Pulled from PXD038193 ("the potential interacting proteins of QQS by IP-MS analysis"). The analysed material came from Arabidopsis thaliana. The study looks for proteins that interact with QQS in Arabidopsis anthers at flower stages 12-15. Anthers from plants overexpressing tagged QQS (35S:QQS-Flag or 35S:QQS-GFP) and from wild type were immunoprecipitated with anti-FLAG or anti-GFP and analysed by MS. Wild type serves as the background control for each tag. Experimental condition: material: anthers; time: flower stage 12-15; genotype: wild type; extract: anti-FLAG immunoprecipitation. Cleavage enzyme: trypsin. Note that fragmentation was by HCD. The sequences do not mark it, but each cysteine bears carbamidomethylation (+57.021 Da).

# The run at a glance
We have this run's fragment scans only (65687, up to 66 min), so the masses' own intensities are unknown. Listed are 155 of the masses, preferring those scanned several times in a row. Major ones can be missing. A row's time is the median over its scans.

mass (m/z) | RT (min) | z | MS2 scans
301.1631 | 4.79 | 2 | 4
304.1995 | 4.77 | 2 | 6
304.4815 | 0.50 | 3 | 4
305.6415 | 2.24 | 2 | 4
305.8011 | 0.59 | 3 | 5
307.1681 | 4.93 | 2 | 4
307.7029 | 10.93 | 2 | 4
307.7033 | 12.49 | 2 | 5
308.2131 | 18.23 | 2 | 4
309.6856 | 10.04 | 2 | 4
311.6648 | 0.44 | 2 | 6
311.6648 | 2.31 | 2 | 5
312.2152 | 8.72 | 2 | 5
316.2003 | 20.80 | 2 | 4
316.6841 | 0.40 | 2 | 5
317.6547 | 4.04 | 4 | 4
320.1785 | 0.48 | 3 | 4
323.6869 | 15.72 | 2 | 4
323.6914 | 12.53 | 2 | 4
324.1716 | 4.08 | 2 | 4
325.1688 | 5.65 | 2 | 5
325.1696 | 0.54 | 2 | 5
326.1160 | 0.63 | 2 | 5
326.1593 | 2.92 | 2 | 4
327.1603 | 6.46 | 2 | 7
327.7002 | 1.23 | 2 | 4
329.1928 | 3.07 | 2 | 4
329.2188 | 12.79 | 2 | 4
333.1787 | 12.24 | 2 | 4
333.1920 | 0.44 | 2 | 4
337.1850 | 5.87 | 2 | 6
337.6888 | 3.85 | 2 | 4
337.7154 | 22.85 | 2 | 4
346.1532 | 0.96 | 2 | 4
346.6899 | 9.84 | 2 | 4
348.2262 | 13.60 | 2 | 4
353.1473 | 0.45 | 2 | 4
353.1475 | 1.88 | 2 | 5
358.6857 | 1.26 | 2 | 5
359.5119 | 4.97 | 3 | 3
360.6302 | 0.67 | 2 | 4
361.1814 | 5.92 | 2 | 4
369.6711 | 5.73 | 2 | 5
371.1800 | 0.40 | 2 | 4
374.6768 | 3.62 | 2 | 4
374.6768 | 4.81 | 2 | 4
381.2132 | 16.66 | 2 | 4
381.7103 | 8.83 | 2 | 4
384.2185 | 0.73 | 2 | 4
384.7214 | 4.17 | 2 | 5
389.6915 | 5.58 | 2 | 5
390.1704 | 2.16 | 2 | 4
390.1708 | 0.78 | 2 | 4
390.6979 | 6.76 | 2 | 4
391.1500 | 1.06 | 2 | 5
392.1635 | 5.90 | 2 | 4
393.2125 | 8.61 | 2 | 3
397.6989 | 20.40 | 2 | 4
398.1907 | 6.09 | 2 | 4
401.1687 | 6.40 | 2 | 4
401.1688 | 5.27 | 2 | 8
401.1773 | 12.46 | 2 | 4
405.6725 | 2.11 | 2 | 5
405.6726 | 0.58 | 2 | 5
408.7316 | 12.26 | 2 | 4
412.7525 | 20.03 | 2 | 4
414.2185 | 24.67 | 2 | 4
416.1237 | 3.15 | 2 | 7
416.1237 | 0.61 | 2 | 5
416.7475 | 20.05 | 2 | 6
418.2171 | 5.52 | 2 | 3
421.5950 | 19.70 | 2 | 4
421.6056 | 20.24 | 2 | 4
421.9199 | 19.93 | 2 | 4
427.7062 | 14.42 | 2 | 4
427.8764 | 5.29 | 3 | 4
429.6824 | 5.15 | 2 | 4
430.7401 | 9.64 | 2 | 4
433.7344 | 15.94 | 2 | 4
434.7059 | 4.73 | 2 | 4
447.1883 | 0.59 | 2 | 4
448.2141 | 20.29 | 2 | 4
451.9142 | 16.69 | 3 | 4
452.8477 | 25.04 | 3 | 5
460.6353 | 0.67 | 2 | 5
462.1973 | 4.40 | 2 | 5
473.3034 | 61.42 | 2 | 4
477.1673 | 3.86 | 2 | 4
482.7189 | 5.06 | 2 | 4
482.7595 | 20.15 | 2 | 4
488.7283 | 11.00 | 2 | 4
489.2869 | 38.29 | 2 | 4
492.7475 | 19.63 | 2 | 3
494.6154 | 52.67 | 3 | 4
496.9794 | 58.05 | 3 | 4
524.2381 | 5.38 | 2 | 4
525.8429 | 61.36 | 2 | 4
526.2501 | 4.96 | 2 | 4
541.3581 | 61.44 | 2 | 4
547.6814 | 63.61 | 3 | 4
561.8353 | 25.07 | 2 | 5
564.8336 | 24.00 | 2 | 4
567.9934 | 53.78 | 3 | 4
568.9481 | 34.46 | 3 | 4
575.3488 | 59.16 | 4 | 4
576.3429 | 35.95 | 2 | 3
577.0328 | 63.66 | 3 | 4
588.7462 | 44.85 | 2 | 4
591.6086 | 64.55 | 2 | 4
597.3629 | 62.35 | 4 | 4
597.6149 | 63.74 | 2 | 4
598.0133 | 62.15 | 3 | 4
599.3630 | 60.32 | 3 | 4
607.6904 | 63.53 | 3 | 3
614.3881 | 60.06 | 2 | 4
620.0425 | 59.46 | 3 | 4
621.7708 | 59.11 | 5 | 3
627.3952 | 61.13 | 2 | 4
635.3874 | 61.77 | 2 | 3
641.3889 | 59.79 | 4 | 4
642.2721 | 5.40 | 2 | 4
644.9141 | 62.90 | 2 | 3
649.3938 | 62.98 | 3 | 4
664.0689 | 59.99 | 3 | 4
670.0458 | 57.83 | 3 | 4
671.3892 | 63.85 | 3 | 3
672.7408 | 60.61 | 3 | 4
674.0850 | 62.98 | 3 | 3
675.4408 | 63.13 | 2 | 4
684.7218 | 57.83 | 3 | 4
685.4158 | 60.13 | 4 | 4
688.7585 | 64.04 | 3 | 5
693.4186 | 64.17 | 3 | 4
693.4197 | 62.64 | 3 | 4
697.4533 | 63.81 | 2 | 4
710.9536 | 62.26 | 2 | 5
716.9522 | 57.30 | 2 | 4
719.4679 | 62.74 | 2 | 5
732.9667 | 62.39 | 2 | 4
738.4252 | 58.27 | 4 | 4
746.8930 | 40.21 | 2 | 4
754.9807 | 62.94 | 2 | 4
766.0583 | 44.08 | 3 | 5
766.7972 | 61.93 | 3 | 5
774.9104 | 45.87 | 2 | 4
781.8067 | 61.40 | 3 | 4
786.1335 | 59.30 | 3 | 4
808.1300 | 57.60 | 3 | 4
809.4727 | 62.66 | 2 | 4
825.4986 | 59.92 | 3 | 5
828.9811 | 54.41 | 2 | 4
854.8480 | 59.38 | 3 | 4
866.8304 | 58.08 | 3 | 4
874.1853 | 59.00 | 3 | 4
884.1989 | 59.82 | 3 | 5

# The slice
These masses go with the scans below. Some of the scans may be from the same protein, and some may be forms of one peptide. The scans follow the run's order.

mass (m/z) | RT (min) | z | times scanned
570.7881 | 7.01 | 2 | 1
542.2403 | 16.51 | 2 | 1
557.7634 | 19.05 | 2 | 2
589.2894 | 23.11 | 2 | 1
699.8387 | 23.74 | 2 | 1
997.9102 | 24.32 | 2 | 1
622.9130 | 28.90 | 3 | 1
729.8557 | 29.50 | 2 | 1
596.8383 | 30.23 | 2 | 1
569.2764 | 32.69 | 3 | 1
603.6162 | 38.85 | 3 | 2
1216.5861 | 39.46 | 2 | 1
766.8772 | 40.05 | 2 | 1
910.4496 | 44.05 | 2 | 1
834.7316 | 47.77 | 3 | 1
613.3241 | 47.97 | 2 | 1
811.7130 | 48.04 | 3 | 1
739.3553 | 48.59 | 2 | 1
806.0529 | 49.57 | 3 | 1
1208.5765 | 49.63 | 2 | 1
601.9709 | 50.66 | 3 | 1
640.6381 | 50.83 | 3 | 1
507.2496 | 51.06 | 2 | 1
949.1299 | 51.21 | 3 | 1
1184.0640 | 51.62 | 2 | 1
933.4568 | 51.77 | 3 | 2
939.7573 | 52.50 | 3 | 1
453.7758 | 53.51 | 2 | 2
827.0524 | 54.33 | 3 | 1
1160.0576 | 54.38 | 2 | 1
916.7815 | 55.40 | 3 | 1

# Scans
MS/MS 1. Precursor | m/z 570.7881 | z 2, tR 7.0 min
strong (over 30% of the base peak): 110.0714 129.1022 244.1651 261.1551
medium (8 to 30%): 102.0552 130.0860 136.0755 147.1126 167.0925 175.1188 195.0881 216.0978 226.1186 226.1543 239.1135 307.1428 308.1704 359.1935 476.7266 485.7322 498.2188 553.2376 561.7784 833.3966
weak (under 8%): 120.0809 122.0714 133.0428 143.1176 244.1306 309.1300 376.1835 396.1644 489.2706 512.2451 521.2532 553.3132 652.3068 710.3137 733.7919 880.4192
Possible identities:
#1 VAHTQDIDNK, probability 99%
Source protein: Probable pectinesterase 49 (PME49, Q9LY18)
Ion assignments:
m/z 110.0714: imm. H
m/z 129.1022: y1-H2O
m/z 130.0860: y1-NH3
m/z 143.1176: a2
m/z 147.1126: y1
m/z 244.1306: y2-NH3
m/z 261.1551: y2
m/z 308.1704: b3
m/z 376.1835: y3
m/z 476.7266: y8-H2O++
m/z 485.7322: y8++
m/z 489.2706: y4
m/z 512.2451: y9-H2O++
m/z 521.2532: y9++
m/z 561.7784: prec-H2O++
m/z 652.3068: b6
m/z 833.3966: y7
m/z 880.4192: b8

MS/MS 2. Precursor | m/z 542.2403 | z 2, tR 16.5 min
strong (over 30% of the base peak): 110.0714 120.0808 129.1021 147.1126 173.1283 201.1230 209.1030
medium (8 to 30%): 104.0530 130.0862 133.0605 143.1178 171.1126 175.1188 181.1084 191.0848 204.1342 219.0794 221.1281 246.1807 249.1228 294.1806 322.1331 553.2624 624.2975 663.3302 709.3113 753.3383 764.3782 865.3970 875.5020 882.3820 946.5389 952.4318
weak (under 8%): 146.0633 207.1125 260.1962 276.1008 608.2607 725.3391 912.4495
Possible identities:
#1 MSGVTCCLR, probability 95%
Source protein: Tubulin beta-9 chain (TUBB9, P29517) (or a close relative)
Ion assignments:
m/z 104.0530: imm. M
m/z 175.1188: y1
m/z 191.0848: a2
m/z 219.0794: b2
m/z 276.1008: b3
m/z 608.2607: y4
m/z 709.3113: y5
m/z 865.3970: y7
m/z 952.4318: y8

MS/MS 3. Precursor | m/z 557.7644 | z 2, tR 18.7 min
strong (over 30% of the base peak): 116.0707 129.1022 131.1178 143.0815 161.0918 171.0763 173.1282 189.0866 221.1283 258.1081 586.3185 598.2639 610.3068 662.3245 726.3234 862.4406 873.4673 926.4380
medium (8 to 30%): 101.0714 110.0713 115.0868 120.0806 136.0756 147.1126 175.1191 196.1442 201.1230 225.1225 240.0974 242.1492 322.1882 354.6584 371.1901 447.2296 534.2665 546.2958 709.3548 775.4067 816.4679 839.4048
Possible identities:
#1 STSIQEM(ox)FR, probability 99%
Source protein: Tubulin beta-9 chain (TUBB9, P29517) (or a close relative)
Ion assignments:
m/z 101.0714: imm. Q
m/z 120.0806: imm. F
m/z 161.0918: a2
m/z 171.0763: b2-H2O
m/z 175.1191: y1
m/z 189.0866: b2
m/z 258.1081: b3-H2O
m/z 322.1882: y2
m/z 354.6584: y5-H2O++
m/z 371.1901: b4-H2O
m/z 534.2665: y4-CH4SO
m/z 598.2639: y4
m/z 662.3245: y5-CH4SO
m/z 726.3234: y5
m/z 775.4067: y6-CH4SO
m/z 839.4048: y6
m/z 862.4406: y7-CH4SO
m/z 926.4380: y7

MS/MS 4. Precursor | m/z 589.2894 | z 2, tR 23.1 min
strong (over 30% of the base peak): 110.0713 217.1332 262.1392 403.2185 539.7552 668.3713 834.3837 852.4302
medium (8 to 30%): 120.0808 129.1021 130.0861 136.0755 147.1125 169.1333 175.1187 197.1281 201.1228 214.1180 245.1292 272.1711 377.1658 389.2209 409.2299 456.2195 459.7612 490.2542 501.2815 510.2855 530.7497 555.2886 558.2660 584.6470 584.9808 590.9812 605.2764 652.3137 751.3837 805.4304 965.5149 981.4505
Possible identities:
#1 VPFTQDIDDK, probability 99%
Source protein: Probable pectinesterase 48 (PME48, Q9LY19) (or a close relative)
Ion assignments:
m/z 120.0808: imm. F
m/z 129.1021: y1-H2O
m/z 130.0861: y1-NH3
m/z 147.1125: y1
m/z 169.1333: a2
m/z 197.1281: b2
m/z 262.1392: y2
m/z 377.1658: y3
m/z 490.2542: y4
m/z 530.7497: y9-H2O++
m/z 539.7552: y9++
m/z 555.2886: b5-H2O
m/z 605.2764: y5
m/z 834.3837: y7
m/z 981.4505: y8

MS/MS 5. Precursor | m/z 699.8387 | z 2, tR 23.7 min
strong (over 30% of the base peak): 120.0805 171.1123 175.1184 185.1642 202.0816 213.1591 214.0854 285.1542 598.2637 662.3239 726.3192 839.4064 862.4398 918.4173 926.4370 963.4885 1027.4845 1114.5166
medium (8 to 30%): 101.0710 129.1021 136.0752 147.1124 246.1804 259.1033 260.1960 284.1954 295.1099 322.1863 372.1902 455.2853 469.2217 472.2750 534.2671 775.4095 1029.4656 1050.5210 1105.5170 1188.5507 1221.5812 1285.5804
Compared with scan 3, the neutral mass is about 284.15 Da heavier. Shared peaks include scan 3's y1, y2, y4, y5, y6 and y7.
Possible identities:
#1 IGNSTSIQEM(ox)FR, probability 99%
Source protein: Tubulin beta-9 chain (TUBB9, P29517) (or a close relative)
Ion assignments:
m/z 101.0710: imm. Q
m/z 120.0805: imm. F
m/z 171.1123: b2
m/z 175.1184: y1
m/z 202.0816: int NS
m/z 259.1033: int GNS
m/z 285.1542: b3
m/z 295.1099: int M(ox)F
m/z 322.1863: y2
m/z 372.1902: b4
m/z 469.2217: y3
m/z 534.2671: y4-CH4SO
m/z 598.2637: y4
m/z 662.3239: y5-CH4SO
m/z 726.3192: y5
m/z 775.4095: y6-CH4SO
m/z 839.4064: y6
m/z 862.4398: y7-CH4SO
m/z 926.4370: y7
m/z 963.4885: y8-CH4SO
m/z 1027.4845: y8
m/z 1050.5210: y9-CH4SO
m/z 1114.5166: y9
m/z 1221.5812: y11-CH4SO
m/z 1285.5804: y11

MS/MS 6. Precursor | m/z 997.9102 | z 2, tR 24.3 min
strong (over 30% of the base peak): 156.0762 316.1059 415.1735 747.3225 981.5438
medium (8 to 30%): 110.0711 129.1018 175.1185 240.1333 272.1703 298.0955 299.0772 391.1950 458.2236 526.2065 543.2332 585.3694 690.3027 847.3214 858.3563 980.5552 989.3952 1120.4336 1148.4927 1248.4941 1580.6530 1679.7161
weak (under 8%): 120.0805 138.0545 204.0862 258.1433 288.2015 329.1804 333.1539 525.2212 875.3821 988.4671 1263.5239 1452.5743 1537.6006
Possible identities:
#1 KEAENCDCLQGFQVCH, probability 99%
Source protein: Tubulin beta-9 chain (TUBB9, P29517) (or a close relative)
Ion assignments:
m/z 110.0711: imm. H
m/z 120.0805: imm. F
m/z 156.0762: y1
m/z 240.1333: b2-H2O
m/z 258.1433: b2
m/z 298.0955: y2-H2O
m/z 316.1059: y2
m/z 329.1804: b3
m/z 333.1539: int QGF
m/z 415.1735: y3
m/z 458.2236: b4
m/z 525.2212: y4-H2O
m/z 526.2065: y4-NH3
m/z 543.2332: y4
m/z 690.3027: y5
m/z 747.3225: y6
m/z 847.3214: b7
m/z 858.3563: y7-NH3
m/z 875.3821: y7
m/z 988.4671: y8
m/z 989.3952: prec-NH3++
m/z 1120.4336: b9
m/z 1148.4927: y9
m/z 1248.4941: b10
m/z 1263.5239: y10
m/z 1452.5743: b12
m/z 1537.6006: y12
m/z 1580.6530: b13
m/z 1679.7161: b14

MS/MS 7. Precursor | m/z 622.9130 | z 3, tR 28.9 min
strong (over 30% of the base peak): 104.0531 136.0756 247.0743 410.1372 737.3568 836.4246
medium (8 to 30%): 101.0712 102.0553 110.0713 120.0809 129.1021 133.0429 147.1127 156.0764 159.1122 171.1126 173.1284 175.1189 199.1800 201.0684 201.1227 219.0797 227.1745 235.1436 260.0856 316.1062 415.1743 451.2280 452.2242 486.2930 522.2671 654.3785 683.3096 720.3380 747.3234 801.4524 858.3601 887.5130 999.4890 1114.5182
Compared with scan 6, this peptide measures about 128.09 Da lighter. The peaks in common include that scan's y1, y2, y3 and y6.
Possible identities:
#1 EAENCDCLQGFQVCH, probability 85%
#2 something unlisted, probability 15%
Source protein: Tubulin beta-9 chain (TUBB9, P29517) (or a close relative)
Ion assignments:
m/z 101.0712: imm. Q
m/z 102.0553: a1
m/z 110.0713: imm. H
m/z 120.0809: imm. F
m/z 133.0429: imm. C(cam)
m/z 156.0764: y1
m/z 316.1062: y2
m/z 415.1743: y3
m/z 747.3234: y6
m/z 858.3601: y7-NH3

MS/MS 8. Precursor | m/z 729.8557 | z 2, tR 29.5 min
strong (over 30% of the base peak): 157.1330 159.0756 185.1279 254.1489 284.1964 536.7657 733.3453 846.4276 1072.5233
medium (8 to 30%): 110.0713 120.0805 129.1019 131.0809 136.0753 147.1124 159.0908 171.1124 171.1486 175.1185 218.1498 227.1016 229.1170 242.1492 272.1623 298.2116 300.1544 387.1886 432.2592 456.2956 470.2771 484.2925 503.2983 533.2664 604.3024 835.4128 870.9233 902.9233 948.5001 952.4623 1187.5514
Possible identities:
#1 GTLDPELEAAEASR, probability 99%
Source protein: Probable pectinesterase 49 (PME49, Q9LY18)
Ion assignments:
m/z 131.0809: a2
m/z 159.0756: b2
m/z 175.1185: y1
m/z 227.1016: int PE
m/z 229.1170: int LD
m/z 254.1489: b3-H2O
m/z 272.1623: b3
m/z 387.1886: b4
m/z 533.2664: y5
m/z 536.7657: y10++
m/z 604.3024: y6
m/z 733.3453: y7
m/z 846.4276: y8
m/z 1072.5233: y10
m/z 1187.5514: y11

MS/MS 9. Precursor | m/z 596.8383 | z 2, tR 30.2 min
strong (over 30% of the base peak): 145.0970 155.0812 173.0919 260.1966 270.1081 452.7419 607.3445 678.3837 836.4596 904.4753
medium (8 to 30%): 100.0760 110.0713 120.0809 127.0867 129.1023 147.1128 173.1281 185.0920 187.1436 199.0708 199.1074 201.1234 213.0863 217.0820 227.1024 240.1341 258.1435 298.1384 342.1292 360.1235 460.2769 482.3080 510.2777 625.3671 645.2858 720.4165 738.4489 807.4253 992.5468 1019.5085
Possible identities:
#1 VTGVGTGIYLGR, probability 90%
Source protein: Probable pectinesterase 49 (PME49, Q9LY18)
Ion assignments:
m/z 173.1281: a2
m/z 201.1234: b2
m/z 240.1341: b3-H2O
m/z 258.1435: b3
m/z 678.3837: y6
m/z 836.4596: y8
m/z 992.5468: y10

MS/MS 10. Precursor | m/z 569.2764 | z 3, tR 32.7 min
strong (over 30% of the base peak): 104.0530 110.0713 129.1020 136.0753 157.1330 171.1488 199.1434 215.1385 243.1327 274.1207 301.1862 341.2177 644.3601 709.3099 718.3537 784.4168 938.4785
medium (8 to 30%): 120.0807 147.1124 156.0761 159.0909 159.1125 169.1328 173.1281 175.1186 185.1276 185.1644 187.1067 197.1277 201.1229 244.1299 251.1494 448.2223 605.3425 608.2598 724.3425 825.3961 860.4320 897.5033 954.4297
Compared with scan 2, this peptide measures about 622.34 Da heavier. Shared peaks include scan 2's y1, y4 and y5.
Possible identities:
#1 HLISATMSGVTCCLR, probability 75%
#2 something unlisted, probability 25%
Source protein: Tubulin beta-9 chain (TUBB9, P29517) (or a close relative), if the peptide is right
Ion assignments:
m/z 104.0530: imm. M
m/z 110.0713: imm. H
m/z 175.1186: y1
m/z 251.1494: b2
m/z 605.3425: b6-H2O
m/z 608.2598: y4
m/z 709.3099: y5

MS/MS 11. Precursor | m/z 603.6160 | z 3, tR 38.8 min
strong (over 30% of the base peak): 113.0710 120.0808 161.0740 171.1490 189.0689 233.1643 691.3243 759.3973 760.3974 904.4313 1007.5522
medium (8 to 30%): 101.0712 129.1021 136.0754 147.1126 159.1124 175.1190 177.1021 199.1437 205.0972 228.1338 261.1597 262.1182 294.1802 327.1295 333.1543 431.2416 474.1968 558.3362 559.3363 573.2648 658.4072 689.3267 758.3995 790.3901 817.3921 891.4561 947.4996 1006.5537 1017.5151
Possible identities:
#1 PDNFVFGQSGAGNNWAK, probability 90%
Source protein: Tubulin beta-9 chain (TUBB9, P29517) (or a close relative)
Ion assignments:
m/z 101.0712: imm. Q
m/z 120.0808: imm. F
m/z 129.1021: y1-H2O
m/z 147.1126: y1
m/z 327.1295: b3
m/z 333.1543: int FGQ
m/z 474.1968: b4
m/z 573.2648: b5
m/z 689.3267: y6
m/z 817.3921: y8
m/z 904.4313: y9

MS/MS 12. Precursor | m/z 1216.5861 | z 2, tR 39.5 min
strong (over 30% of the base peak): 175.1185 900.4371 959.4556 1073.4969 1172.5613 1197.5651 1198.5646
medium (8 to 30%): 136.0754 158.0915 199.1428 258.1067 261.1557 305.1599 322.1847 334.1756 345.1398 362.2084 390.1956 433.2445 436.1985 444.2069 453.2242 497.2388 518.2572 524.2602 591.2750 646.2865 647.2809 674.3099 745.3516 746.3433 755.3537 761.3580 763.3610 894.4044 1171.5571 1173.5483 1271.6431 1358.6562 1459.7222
Possible identities:
#1 VVYAYTEM(ox)TSVVNPTGWQENK, probability 90%
Source protein: Probable pectinesterase 48 (PME48, Q9LY19) (or a close relative)
Ion assignments:
m/z 136.0754: imm. Y
m/z 199.1428: b2
m/z 261.1557: y2
m/z 334.1756: int VYA
m/z 362.2084: b3
m/z 390.1956: y3
m/z 433.2445: b4
m/z 497.2388: int VYAY
m/z 518.2572: y4
m/z 761.3580: y6
m/z 959.4556: y8
m/z 1073.4969: y9
m/z 1172.5613: y10
m/z 1271.6431: y11
m/z 1358.6562: y12
m/z 1459.7222: y13

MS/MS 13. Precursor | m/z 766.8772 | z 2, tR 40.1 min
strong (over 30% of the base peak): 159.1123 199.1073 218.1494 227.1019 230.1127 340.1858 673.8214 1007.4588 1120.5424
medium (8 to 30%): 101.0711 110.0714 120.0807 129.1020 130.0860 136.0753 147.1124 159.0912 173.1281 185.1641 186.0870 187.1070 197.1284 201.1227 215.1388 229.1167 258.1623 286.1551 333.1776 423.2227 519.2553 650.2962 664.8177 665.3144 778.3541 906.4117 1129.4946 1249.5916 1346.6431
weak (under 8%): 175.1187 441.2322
Possible identities:
#1 SVPELTQQMWDAK, probability 99%
Source protein: Tubulin beta-9 chain (TUBB9, P29517) (or a close relative)
Ion assignments:
m/z 101.0711: imm. Q
m/z 129.1020: y1-H2O
m/z 130.0860: y1-NH3
m/z 147.1124: y1
m/z 159.0912: imm. W
m/z 159.1123: a2
m/z 187.1070: b2
m/z 197.1284: int VP
m/z 199.1073: int PE-CO
m/z 201.1227: y2-NH3
m/z 215.1388: int LT
m/z 218.1494: y2
m/z 227.1019: int PE
m/z 230.1127: int TQ
m/z 333.1776: y3
m/z 340.1858: int PEL
m/z 441.2322: int PELT
m/z 519.2553: y4
m/z 650.2962: y5
m/z 664.8177: y11-H2O++
m/z 665.3144: y11-NH3++
m/z 673.8214: y11++
m/z 778.3541: y6
m/z 906.4117: y7
m/z 1007.4588: y8
m/z 1120.5424: y9
m/z 1249.5916: y10
m/z 1346.6431: y11

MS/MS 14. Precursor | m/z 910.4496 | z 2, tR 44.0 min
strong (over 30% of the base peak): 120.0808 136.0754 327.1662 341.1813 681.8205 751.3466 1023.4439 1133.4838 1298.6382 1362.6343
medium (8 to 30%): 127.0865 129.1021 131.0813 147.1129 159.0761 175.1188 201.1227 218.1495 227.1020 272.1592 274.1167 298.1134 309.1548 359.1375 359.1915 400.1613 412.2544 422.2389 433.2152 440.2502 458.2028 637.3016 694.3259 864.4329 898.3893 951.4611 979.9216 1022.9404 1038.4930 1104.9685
Possible identities:
#1 SALSVPELTQQM(ox)WDAK, probability 90%
Source protein: Tubulin beta-9 chain (TUBB9, P29517) (or a close relative)
Ion assignments:
m/z 129.1021: y1-H2O
m/z 131.0813: a2
m/z 147.1129: y1
m/z 159.0761: b2
m/z 201.1227: y2-NH3
m/z 218.1495: y2
m/z 272.1592: b3
m/z 341.1813: b4-H2O
m/z 359.1915: b4
m/z 440.2502: b5-H2O
m/z 681.8205: y11++
m/z 1298.6382: y11-CH4SO
m/z 1362.6343: y11

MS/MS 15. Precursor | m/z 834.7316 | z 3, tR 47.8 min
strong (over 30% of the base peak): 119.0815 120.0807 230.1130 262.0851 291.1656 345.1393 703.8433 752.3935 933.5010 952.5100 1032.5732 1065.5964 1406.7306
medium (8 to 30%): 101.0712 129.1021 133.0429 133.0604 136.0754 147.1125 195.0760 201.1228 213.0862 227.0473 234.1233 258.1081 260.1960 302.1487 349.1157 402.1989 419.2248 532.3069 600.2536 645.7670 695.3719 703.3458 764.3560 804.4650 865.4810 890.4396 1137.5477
Possible identities:
#1 TQDIDDKEANCFLSLGYIQGSK, probability 99%
Source protein: Probable pectinesterase 48 (PME48, Q9LY19)
Ion assignments:
m/z 101.0712: imm. Q
m/z 120.0807: imm. F
m/z 129.1021: y1-H2O
m/z 133.0429: imm. C(cam)
m/z 136.0754: imm. Y
m/z 147.1125: y1
m/z 201.1228: int LS
m/z 213.0862: b2-NH3
m/z 230.1130: b2
m/z 291.1656: y3
m/z 345.1393: b3
m/z 402.1989: y4-NH3
m/z 419.2248: y4
m/z 532.3069: y5
m/z 645.7670: b11++
m/z 695.3719: y6
m/z 752.3935: y7
m/z 865.4810: y8
m/z 952.5100: y9
m/z 1065.5964: y10

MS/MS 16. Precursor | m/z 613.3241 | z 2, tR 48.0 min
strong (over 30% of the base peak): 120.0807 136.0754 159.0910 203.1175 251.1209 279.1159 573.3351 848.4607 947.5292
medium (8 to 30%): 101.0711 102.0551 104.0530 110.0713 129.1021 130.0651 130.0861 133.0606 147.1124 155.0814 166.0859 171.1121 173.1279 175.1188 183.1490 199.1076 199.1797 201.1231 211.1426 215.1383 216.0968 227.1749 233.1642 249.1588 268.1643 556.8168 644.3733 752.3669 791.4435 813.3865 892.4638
Possible identities:
#1 FMVGFAPLTSR, probability 99%
Source protein: Tubulin beta-9 chain (TUBB9, P29517) (or a close relative)
Ion assignments:
m/z 104.0530: imm. M
m/z 120.0807: imm. F
m/z 175.1188: y1
m/z 183.1490: int PL-CO
m/z 211.1426: int PL
m/z 215.1383: int LT
m/z 251.1209: a2
m/z 279.1159: b2
m/z 573.3351: y5
m/z 644.3733: y6
m/z 791.4435: y7
m/z 848.4607: y8
m/z 947.5292: y9

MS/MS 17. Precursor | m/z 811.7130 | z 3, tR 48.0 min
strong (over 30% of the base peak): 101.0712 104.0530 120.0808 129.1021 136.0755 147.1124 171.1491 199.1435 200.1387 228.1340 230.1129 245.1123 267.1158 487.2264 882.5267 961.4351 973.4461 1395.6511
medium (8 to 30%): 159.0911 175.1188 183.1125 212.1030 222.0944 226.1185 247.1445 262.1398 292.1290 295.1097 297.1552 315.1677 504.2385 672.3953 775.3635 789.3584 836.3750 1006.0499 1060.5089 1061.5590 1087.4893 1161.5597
Possible identities:
#1 VVYSYTEMSSVVNPSGWQENR isolated at M+1, probability 90%
Source protein: Probable pectinesterase 49 (PME49, Q9LY18)
Ion assignments:
m/z 101.0712: imm. Q
m/z 104.0530: imm. M
m/z 136.0755: imm. Y
m/z 159.0911: imm. W
m/z 171.1491: a2
m/z 175.1188: y1
m/z 199.1435: b2
m/z 487.2264: y8++
m/z 789.3584: y6
m/z 1087.4893: y9

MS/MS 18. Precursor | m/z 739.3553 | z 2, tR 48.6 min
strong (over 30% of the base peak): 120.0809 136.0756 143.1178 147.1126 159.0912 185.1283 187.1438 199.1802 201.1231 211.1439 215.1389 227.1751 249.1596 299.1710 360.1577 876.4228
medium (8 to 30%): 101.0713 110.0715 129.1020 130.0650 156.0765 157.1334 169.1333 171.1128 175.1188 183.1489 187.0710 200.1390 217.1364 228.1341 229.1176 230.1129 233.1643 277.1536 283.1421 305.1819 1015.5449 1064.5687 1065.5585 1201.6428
Possible identities:
#1 LMDLEPGTMDSLR, probability 25%
#2 LMDLEPGTMDSIR, probability 25%
#3 something unlisted, probability 50%
The sequence fits with Ile and with Leu.
Source protein: Tubulin beta-9 chain (TUBB9, P29517) (or a close relative), if the peptide is right
Ion assignments, taking the likeliest candidate:
m/z 175.1188: y1
m/z 217.1364: a2
m/z 360.1577: b3
m/z 876.4228: y8

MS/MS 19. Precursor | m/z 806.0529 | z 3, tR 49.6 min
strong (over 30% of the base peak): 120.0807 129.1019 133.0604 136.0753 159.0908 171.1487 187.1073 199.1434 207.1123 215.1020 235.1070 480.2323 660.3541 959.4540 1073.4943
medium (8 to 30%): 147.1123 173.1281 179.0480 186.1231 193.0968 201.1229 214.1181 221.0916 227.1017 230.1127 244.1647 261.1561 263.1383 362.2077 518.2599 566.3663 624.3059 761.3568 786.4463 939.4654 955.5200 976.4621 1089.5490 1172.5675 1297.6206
Compared with scan 12, this peptide measures about 16.02 Da lighter. The peaks in common include that scan's b2, b3, y2, y4, y6, y8, y9 and y10.
Possible identities:
#1 VVYAYTEMTSVVNPTGWQENK, probability 90%
Source protein: Probable pectinesterase 48 (PME48, Q9LY19) (or a close relative)
Ion assignments:
m/z 129.1019: y1-H2O
m/z 136.0753: imm. Y
m/z 147.1123: y1
m/z 159.0908: imm. W
m/z 171.1487: a2
m/z 186.1231: int VN-CO
m/z 187.1073: int SV
m/z 199.1434: b2
m/z 207.1123: int YA-CO
m/z 214.1181: int VN
m/z 235.1070: int YA
m/z 261.1561: y2
m/z 263.1383: int VY
m/z 362.2077: b3
m/z 480.2323: y8++
m/z 518.2599: y4
m/z 761.3568: y6
m/z 959.4540: y8
m/z 1073.4943: y9
m/z 1172.5675: y10

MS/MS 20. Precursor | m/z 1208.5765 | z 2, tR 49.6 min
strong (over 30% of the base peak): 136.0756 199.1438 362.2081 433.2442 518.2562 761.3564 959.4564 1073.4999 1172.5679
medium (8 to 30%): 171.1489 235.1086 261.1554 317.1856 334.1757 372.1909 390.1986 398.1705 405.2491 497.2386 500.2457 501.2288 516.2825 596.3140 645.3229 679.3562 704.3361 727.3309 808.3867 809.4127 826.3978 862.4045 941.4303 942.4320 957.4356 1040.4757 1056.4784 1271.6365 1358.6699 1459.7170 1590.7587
Same neutral mass as scan 19, at another charge and at about the same time. Recurring here: scan 19's b2, b3, y2, y4, y6, y8, y9 and y10.
Possible identities:
#1 VVYAYTEMTSVVNPTGWQENK, probability 99%
Source protein: Probable pectinesterase 48 (PME48, Q9LY19) (or a close relative)
Ion assignments:
m/z 136.0756: imm. Y
m/z 171.1489: a2
m/z 199.1438: b2
m/z 235.1086: int YA
m/z 261.1554: y2
m/z 334.1757: int VYA
m/z 362.2081: b3
m/z 372.1909: y3-H2O
m/z 390.1986: y3
m/z 398.1705: int YAY
m/z 405.2491: a4
m/z 433.2442: b4
m/z 497.2386: int VYAY
m/z 500.2457: y4-H2O
m/z 501.2288: y4-NH3
m/z 518.2562: y4
m/z 704.3361: y5
m/z 761.3564: y6
m/z 808.3867: b7-H2O
m/z 826.3978: b7
m/z 862.4045: y7
m/z 942.4320: y8-NH3
m/z 957.4356: b8
m/z 959.4564: y8
m/z 1040.4757: b9-H2O
m/z 1056.4784: y9-NH3
m/z 1073.4999: y9
m/z 1172.5679: y10
m/z 1271.6365: y11
m/z 1358.6699: y12
m/z 1459.7170: y13
m/z 1590.7587: y14

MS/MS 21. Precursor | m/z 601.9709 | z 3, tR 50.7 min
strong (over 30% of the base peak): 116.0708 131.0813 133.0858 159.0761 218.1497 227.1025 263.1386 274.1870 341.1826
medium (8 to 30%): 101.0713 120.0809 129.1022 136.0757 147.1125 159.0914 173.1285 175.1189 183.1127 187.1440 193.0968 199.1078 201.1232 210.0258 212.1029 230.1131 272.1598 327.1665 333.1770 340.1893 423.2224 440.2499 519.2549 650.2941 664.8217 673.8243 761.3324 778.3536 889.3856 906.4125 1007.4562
Against scan 14, this peptide measures about 15.99 Da lighter. Recurring here: that scan's b2, b3, y1 and y2. Shifted by that mass, divided by the ion's charge: scan 14's y11++ to 673.8243.
Possible identities:
#1 SALSVPELTQQMWDAK, probability 99%
Source protein: Tubulin beta-9 chain (TUBB9, P29517) (or a close relative)
Ion assignments:
m/z 101.0713: imm. Q
m/z 129.1022: y1-H2O
m/z 131.0813: a2
m/z 147.1125: y1
m/z 159.0761: b2
m/z 159.0914: imm. W
m/z 199.1078: int PE-CO
m/z 201.1232: y2-NH3
m/z 212.1029: int TQ-H2O
m/z 218.1497: y2
m/z 227.1025: int PE
m/z 230.1131: int TQ
m/z 272.1598: b3
m/z 333.1770: y3
m/z 341.1826: b4-H2O
m/z 440.2499: b5-H2O
m/z 519.2549: y4
m/z 650.2941: y5
m/z 664.8217: y11-H2O++
m/z 673.8243: y11++
m/z 761.3324: y6-NH3
m/z 778.3536: y6
m/z 889.3856: y7-NH3
m/z 906.4125: y7
m/z 1007.4562: y8

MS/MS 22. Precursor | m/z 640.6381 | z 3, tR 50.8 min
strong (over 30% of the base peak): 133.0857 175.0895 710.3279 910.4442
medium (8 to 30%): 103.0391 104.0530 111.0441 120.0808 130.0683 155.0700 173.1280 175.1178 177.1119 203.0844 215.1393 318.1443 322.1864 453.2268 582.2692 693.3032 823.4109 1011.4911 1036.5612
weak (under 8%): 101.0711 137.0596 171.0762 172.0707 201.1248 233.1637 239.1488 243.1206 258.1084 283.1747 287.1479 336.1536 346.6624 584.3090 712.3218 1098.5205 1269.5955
Possible identities:
#1 MASTFIGNSTSIQEMFR, probability 99%
Source protein: Tubulin beta-9 chain (TUBB9, P29517) (or a close relative)
Ion assignments:
m/z 101.0711: imm. Q
m/z 104.0530: imm. M
m/z 120.0808: imm. F
m/z 172.0707: int GN
m/z 173.1280: int SI-CO
m/z 175.0895: a2
m/z 175.1178: y1
m/z 201.1248: int SI
m/z 203.0844: b2
m/z 258.1084: int QE
m/z 318.1443: int STF-H2O
m/z 322.1864: y2
m/z 336.1536: int STF
m/z 346.6624: y5-H2O++
m/z 453.2268: y3
m/z 582.2692: y4
m/z 693.3032: y5-NH3
m/z 710.3279: y5
m/z 823.4109: y6
m/z 910.4442: y7
m/z 1011.4911: y8
m/z 1098.5205: y9
m/z 1269.5955: y11

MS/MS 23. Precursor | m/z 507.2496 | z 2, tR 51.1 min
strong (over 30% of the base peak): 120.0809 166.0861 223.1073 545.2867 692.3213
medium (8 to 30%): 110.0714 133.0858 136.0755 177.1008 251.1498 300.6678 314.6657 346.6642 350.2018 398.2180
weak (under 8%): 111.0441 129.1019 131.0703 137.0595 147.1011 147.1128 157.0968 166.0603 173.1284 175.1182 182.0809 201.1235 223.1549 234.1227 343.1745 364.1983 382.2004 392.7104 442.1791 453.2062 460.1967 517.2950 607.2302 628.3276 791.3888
Possible identities:
#1 LHFFM(ox)VGF, probability 99%
Source protein: Tubulin beta-9 chain (TUBB9, P29517) (or a close relative)
Ion assignments:
m/z 110.0714: imm. H
m/z 120.0809: imm. F
m/z 129.1019: int VG-CO
m/z 157.0968: int VG
m/z 166.0861: y1
m/z 223.1073: y2
m/z 223.1549: a2
m/z 251.1498: b2
m/z 346.6642: b5++
m/z 398.2180: b3
m/z 442.1791: int FFM(ox)
m/z 517.2950: a4
m/z 545.2867: b4
m/z 628.3276: b5-CH4SO
m/z 692.3213: b5
m/z 791.3888: b6

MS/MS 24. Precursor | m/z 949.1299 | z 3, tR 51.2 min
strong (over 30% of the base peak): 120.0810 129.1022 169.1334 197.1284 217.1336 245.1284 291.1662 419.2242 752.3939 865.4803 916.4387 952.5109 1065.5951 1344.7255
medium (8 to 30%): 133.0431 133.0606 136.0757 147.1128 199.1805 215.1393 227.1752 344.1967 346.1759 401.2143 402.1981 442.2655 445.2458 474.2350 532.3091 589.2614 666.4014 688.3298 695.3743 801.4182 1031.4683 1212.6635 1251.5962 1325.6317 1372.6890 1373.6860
Against scan 15, this peptide measures about 343.19 Da heavier. Shared peaks include that scan's y3, y4, y5, y6, y7, y8, y9 and y10. Shifted by that mass: scan 15's b3 to 688.3298 (b6 here).
Possible identities:
#1 VPFTQDIDDKEANCFLSLGYIQGSK, probability 99%
Source protein: Probable pectinesterase 48 (PME48, Q9LY19)
Ion assignments:
m/z 120.0810: imm. F
m/z 129.1022: y1-H2O
m/z 133.0431: imm. C(cam)
m/z 136.0757: imm. Y
m/z 147.1128: y1
m/z 169.1334: a2
m/z 197.1284: b2
m/z 217.1336: int PF-CO
m/z 245.1284: int PF
m/z 291.1662: y3
m/z 344.1967: b3
m/z 346.1759: int PFT
m/z 401.2143: y4-H2O
m/z 402.1981: y4-NH3
m/z 419.2242: y4
m/z 445.2458: b4
m/z 474.2350: int PFTQ
m/z 532.3091: y5
m/z 589.2614: int PFTQD
m/z 688.3298: b6
m/z 695.3743: y6
m/z 752.3939: y7
m/z 801.4182: b7
m/z 865.4803: y8
m/z 916.4387: b8
m/z 952.5109: y9
m/z 1031.4683: b9
m/z 1065.5951: y10
m/z 1212.6635: y11
m/z 1251.5962: y22++
m/z 1372.6890: y12
m/z 1373.6860: y12 13C

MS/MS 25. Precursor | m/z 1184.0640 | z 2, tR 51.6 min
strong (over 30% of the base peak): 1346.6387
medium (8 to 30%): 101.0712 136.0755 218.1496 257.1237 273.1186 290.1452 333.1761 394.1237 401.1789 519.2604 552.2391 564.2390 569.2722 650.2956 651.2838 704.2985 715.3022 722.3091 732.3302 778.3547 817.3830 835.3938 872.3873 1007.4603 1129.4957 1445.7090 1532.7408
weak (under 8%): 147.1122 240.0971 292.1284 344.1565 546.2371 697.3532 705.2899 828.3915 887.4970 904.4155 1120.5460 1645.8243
Compared with scan 21, the neutral mass is about 563.22 Da heavier. Shared peaks include scan 21's y1, y2, y3, y4, y5, y6 and y8. Shifted by that mass: that scan's b2 to 722.3091 (b7 here), b3 to 835.3938 (b8 here).
Possible identities:
#1 GSQQYSALSVPELTQQMWDAK, probability 99%
Source protein: Tubulin beta-9 chain (TUBB9, P29517) (or a close relative)
Ion assignments:
m/z 101.0712: imm. Q
m/z 136.0755: imm. Y
m/z 147.1122: y1
m/z 218.1496: y2
m/z 257.1237: int QQ
m/z 273.1186: b3
m/z 292.1284: int QY
m/z 333.1761: y3
m/z 344.1565: int SQQ
m/z 401.1789: b4
m/z 519.2604: y4
m/z 564.2390: b5
m/z 650.2956: y5
m/z 697.3532: int PELTQQ
m/z 704.2985: b7-H2O
m/z 705.2899: b7-NH3
m/z 722.3091: b7
m/z 778.3547: y6
m/z 817.3830: b8-H2O
m/z 835.3938: b8
m/z 904.4155: b9-H2O
m/z 1007.4603: y8
m/z 1120.5460: y9
m/z 1346.6387: y11
m/z 1445.7090: y12
m/z 1532.7408: y13
m/z 1645.8243: y14

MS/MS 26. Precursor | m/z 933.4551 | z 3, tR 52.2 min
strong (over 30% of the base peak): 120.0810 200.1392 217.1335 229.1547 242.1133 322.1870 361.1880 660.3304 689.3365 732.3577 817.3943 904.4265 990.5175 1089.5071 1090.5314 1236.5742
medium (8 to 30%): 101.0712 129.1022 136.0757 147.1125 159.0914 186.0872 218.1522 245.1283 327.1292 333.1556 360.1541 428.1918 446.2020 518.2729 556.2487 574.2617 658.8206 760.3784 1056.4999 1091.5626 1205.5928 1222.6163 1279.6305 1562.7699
Compared with scan 11, the neutral mass is about 989.52 Da heavier. The peaks in common include scan 11's y1, y6, y8 and y9. Shifted by that mass: scan 11's b5 to 1562.7699 (b14 here).
Possible identities:
#1 SGPFGQIFRPDNFVFGQSGAGNNWAK, probability 99%
Source protein: Tubulin beta-9 chain (TUBB9, P29517) (or a close relative)
Ion assignments:
m/z 101.0712: imm. Q
m/z 120.0810: imm. F
m/z 129.1022: y1-H2O
m/z 147.1125: y1
m/z 159.0914: imm. W
m/z 186.0872: int GQ
m/z 200.1392: y2-H2O
m/z 217.1335: int PF-CO
m/z 218.1522: y2
m/z 242.1133: b3
m/z 245.1283: int PF
m/z 327.1292: int PDN
m/z 333.1556: int FGQ
m/z 361.1880: int NFV
m/z 428.1918: b5-H2O
m/z 446.2020: b5
m/z 518.2729: y4
m/z 556.2487: b6-H2O
m/z 574.2617: b6
m/z 658.8206: b12++
m/z 689.3365: y6
m/z 732.3577: b13++
m/z 760.3784: y7
m/z 817.3943: y8
m/z 904.4265: y9
m/z 990.5175: b9
m/z 1056.4999: y19++
m/z 1089.5071: y11
m/z 1205.5928: y22++
m/z 1236.5742: y12
m/z 1562.7699: b14

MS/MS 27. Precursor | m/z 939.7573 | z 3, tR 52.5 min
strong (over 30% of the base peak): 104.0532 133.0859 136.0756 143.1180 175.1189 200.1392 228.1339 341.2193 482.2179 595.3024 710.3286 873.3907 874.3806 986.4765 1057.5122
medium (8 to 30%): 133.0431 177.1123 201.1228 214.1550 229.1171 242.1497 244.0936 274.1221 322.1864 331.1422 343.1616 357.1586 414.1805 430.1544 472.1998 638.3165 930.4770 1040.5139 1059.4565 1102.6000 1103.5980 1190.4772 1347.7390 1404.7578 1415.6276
Possible identities:
#1 QLVENADECMVLDNEALYDICFR, probability 99%
Source protein: Tubulin beta-9 chain (TUBB9, P29517) (or a close relative)
Ion assignments:
m/z 104.0532: imm. M
m/z 133.0431: imm. C(cam)
m/z 136.0756: imm. Y
m/z 175.1189: y1
m/z 201.1228: int VE-CO
m/z 214.1550: a2
m/z 229.1171: int VE
m/z 242.1497: b2
m/z 244.0936: int EN
m/z 274.1221: int IC
m/z 322.1864: y2
m/z 341.2193: b3
m/z 343.1616: int VEN
m/z 430.1544: int ENAD
m/z 482.2179: y3
m/z 595.3024: y4
m/z 638.3165: b6-NH3
m/z 710.3286: y5
m/z 873.3907: y6
m/z 986.4765: y7
m/z 1057.5122: y8
m/z 1190.4772: b10
m/z 1415.6276: y11

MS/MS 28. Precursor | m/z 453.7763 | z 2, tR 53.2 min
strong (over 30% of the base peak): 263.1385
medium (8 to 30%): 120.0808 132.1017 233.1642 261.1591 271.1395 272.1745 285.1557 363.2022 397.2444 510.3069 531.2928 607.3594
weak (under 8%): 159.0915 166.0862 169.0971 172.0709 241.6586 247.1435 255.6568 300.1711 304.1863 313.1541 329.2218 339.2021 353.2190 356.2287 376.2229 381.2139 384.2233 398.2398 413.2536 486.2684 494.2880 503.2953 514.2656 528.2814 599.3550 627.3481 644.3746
Possible identities:
#1 WLLPPPAL, probability 99%
Source protein: Probable pectinesterase 48 (PME48, Q9LY19) (or a close relative)
Ion assignments:
m/z 132.1017: y1
m/z 159.0915: imm. W
m/z 272.1745: a2
m/z 300.1711: b2
m/z 363.2022: int PPPA
m/z 397.2444: y4
m/z 413.2536: b3
m/z 510.3069: b4
m/z 607.3594: b5

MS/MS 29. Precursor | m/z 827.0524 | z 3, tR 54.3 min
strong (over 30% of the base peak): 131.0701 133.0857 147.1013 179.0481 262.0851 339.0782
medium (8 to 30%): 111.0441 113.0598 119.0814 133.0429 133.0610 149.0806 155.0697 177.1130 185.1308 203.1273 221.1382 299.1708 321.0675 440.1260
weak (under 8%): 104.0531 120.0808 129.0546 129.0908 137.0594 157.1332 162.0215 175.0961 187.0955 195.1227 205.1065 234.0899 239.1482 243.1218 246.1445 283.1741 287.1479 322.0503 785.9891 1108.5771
Possible identities:
#1 LANPTFGDLNHLISATMSGVTCC, probability 60%
#2 something unlisted, probability 40%
Source protein: Tubulin beta-9 chain (TUBB9, P29517) (or a close relative), if the peptide is right
Ion assignments:
m/z 104.0531: imm. M
m/z 120.0808: imm. F
m/z 133.0429: imm. C(cam)
m/z 157.1332: a2
m/z 179.0481: y1
m/z 185.1308: b2
m/z 299.1708: b3
m/z 321.0675: y2-H2O
m/z 339.0782: y2
m/z 440.1260: y3

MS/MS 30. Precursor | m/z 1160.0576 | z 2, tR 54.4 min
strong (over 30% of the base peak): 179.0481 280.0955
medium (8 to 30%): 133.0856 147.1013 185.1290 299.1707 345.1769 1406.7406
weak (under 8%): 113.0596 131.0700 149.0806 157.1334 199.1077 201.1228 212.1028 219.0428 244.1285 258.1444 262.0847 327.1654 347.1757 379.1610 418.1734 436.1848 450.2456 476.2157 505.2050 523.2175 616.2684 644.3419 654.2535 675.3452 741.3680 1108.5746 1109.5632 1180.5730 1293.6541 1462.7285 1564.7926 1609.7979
Possible identities:
#1 LANPTFGDLNHLISATMSGVTC, probability 99%
Source protein: Tubulin beta-9 chain (TUBB9, P29517) (or a close relative)
Ion assignments:
m/z 157.1334: a2
m/z 179.0481: y1
m/z 185.1290: b2
m/z 199.1077: int PT
m/z 201.1228: int IS
m/z 212.1028: int NP
m/z 244.1285: int SGV
m/z 258.1444: int GVT
m/z 262.0847: y2-H2O
m/z 280.0955: y2
m/z 299.1707: b3
m/z 345.1769: int SGVT
m/z 379.1610: y3
m/z 418.1734: y4-H2O
m/z 436.1848: y4
m/z 505.2050: y5-H2O
m/z 523.2175: y5
m/z 644.3419: b6
m/z 654.2535: y6
m/z 1180.5730: b11
m/z 1293.6541: b12
m/z 1406.7406: b13

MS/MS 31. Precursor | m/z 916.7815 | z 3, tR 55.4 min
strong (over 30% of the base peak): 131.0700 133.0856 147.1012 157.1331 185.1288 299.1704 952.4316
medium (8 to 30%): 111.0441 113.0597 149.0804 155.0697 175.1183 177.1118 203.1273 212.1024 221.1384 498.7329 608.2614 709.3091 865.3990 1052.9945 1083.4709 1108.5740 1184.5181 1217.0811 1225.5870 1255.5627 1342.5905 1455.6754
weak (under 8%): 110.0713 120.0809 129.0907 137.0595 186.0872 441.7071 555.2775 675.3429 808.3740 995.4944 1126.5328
Against scan 30, the neutral mass is about 429.22 Da heavier. Shared peaks include that scan's b2 and b3. Shifted by that mass: that scan's y1 to 608.2614 (y4 here), y2 to 709.3091 (y5 here), y3 to 808.3740 (y6 here), y4 to 865.3990 (y7 here), y5 to 952.4316 (y8 here).
Possible identities:
#1 LANPTFGDLNHLISATMSGVTCCLR, probability 99%
Source protein: Tubulin beta-9 chain (TUBB9, P29517) (or a close relative)
Ion assignments:
m/z 110.0713: imm. H
m/z 120.0809: imm. F
m/z 157.1331: a2
m/z 175.1183: y1
m/z 185.1288: b2
m/z 186.0872: int AN
m/z 212.1024: int NP
m/z 299.1704: b3
m/z 608.2614: y4
m/z 709.3091: y5
m/z 808.3740: y6
m/z 865.3990: y7
m/z 952.4316: y8
m/z 1052.9945: y19++
m/z 1083.4709: y9
m/z 1126.5328: y20++
m/z 1184.5181: y10
m/z 1217.0811: y22-NH3++
m/z 1225.5870: y22++
m/z 1255.5627: y11
m/z 1342.5905: y12
m/z 1455.6754: y13

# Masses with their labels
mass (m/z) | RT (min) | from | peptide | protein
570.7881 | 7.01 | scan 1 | VAHTQDIDNK | PME49
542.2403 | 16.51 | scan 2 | MSGVTCCLR | TUBB9 (or a close relative)
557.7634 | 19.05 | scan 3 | STSIQEM(ox)FR | TUBB9 (or a close relative)
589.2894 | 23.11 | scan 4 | VPFTQDIDDK | PME48 (or a close relative)
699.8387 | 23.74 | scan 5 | IGNSTSIQEM(ox)FR | TUBB9 (or a close relative)
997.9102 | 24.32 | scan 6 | KEAENCDCLQGFQVCH | TUBB9 (or a close relative)
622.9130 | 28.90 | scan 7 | EAENCDCLQGFQVCH | TUBB9 (or a close relative)
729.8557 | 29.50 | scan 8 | GTLDPELEAAEASR | PME49
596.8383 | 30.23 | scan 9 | VTGVGTGIYLGR | PME49
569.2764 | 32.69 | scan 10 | HLISATMSGVTCCLR (uncertain) | TUBB9 (or a close relative), if the peptide is right
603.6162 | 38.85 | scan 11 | PDNFVFGQSGAGNNWAK | TUBB9 (or a close relative)
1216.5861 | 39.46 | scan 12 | VVYAYTEM(ox)TSVVNPTGWQENK | PME48 (or a close relative)
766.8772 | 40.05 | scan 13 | SVPELTQQMWDAK | TUBB9 (or a close relative)
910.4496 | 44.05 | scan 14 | SALSVPELTQQM(ox)WDAK | TUBB9 (or a close relative)
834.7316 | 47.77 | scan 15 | TQDIDDKEANCFLSLGYIQGSK | PME48
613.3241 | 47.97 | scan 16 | FMVGFAPLTSR | TUBB9 (or a close relative)
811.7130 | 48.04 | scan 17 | VVYSYTEMSSVVNPSGWQENR isolated at M+1 | PME49
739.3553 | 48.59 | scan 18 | LMDLEPGTMDSLR (only a guess) | TUBB9 (or a close relative), if the peptide is right
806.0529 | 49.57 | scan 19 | VVYAYTEMTSVVNPTGWQENK | PME48 (or a close relative)
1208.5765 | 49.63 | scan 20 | VVYAYTEMTSVVNPTGWQENK | PME48 (or a close relative)
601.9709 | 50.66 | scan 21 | SALSVPELTQQMWDAK | TUBB9 (or a close relative)
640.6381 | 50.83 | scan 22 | MASTFIGNSTSIQEMFR | TUBB9 (or a close relative)
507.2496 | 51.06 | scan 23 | LHFFM(ox)VGF | TUBB9 (or a close relative)
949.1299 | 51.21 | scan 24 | VPFTQDIDDKEANCFLSLGYIQGSK | PME48
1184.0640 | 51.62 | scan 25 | GSQQYSALSVPELTQQMWDAK | TUBB9 (or a close relative)
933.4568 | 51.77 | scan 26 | SGPFGQIFRPDNFVFGQSGAGNNWAK | TUBB9 (or a close relative)
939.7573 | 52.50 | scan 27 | QLVENADECMVLDNEALYDICFR | TUBB9 (or a close relative)
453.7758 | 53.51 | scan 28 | WLLPPPAL | PME48 (or a close relative)
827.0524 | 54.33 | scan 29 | LANPTFGDLNHLISATMSGVTCC (uncertain) | TUBB9 (or a close relative), if the peptide is right
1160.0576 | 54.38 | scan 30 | LANPTFGDLNHLISATMSGVTC | TUBB9 (or a close relative)
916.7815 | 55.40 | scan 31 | LANPTFGDLNHLISATMSGVTCCLR | TUBB9 (or a close relative)

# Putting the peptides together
- Scans 1, 8, 9 and 17: 4 peptides of Probable pectinesterase 49 (PME49, Q9LY18). These scans cover residues 51-64, 264-275, 283-303 and 329-338 of its 361 residues.
- Scans 2, 3, 5, 6, 7, 11, 13, 14, 16, 21, 22, 23, 25, 26, 27, 30 and 31: 16 peptides of Tubulin beta-9 chain (TUBB9, P29517). These scans cover residues 78-103, 122-137, 191-213, 217-241, 263-297 and 363-379 of its 444 residues. Each could also come from a close relative. Scans 10, 18 and 29 may belong here too.
- Scans 4, 12, 15, 19, 20, 24 and 28: 5 peptides of Probable pectinesterase 48 (PME48, Q9LY19). These scans cover residues 283-303 and 329-361 of its 361 residues. 3 of the peptides could also come from a close relative.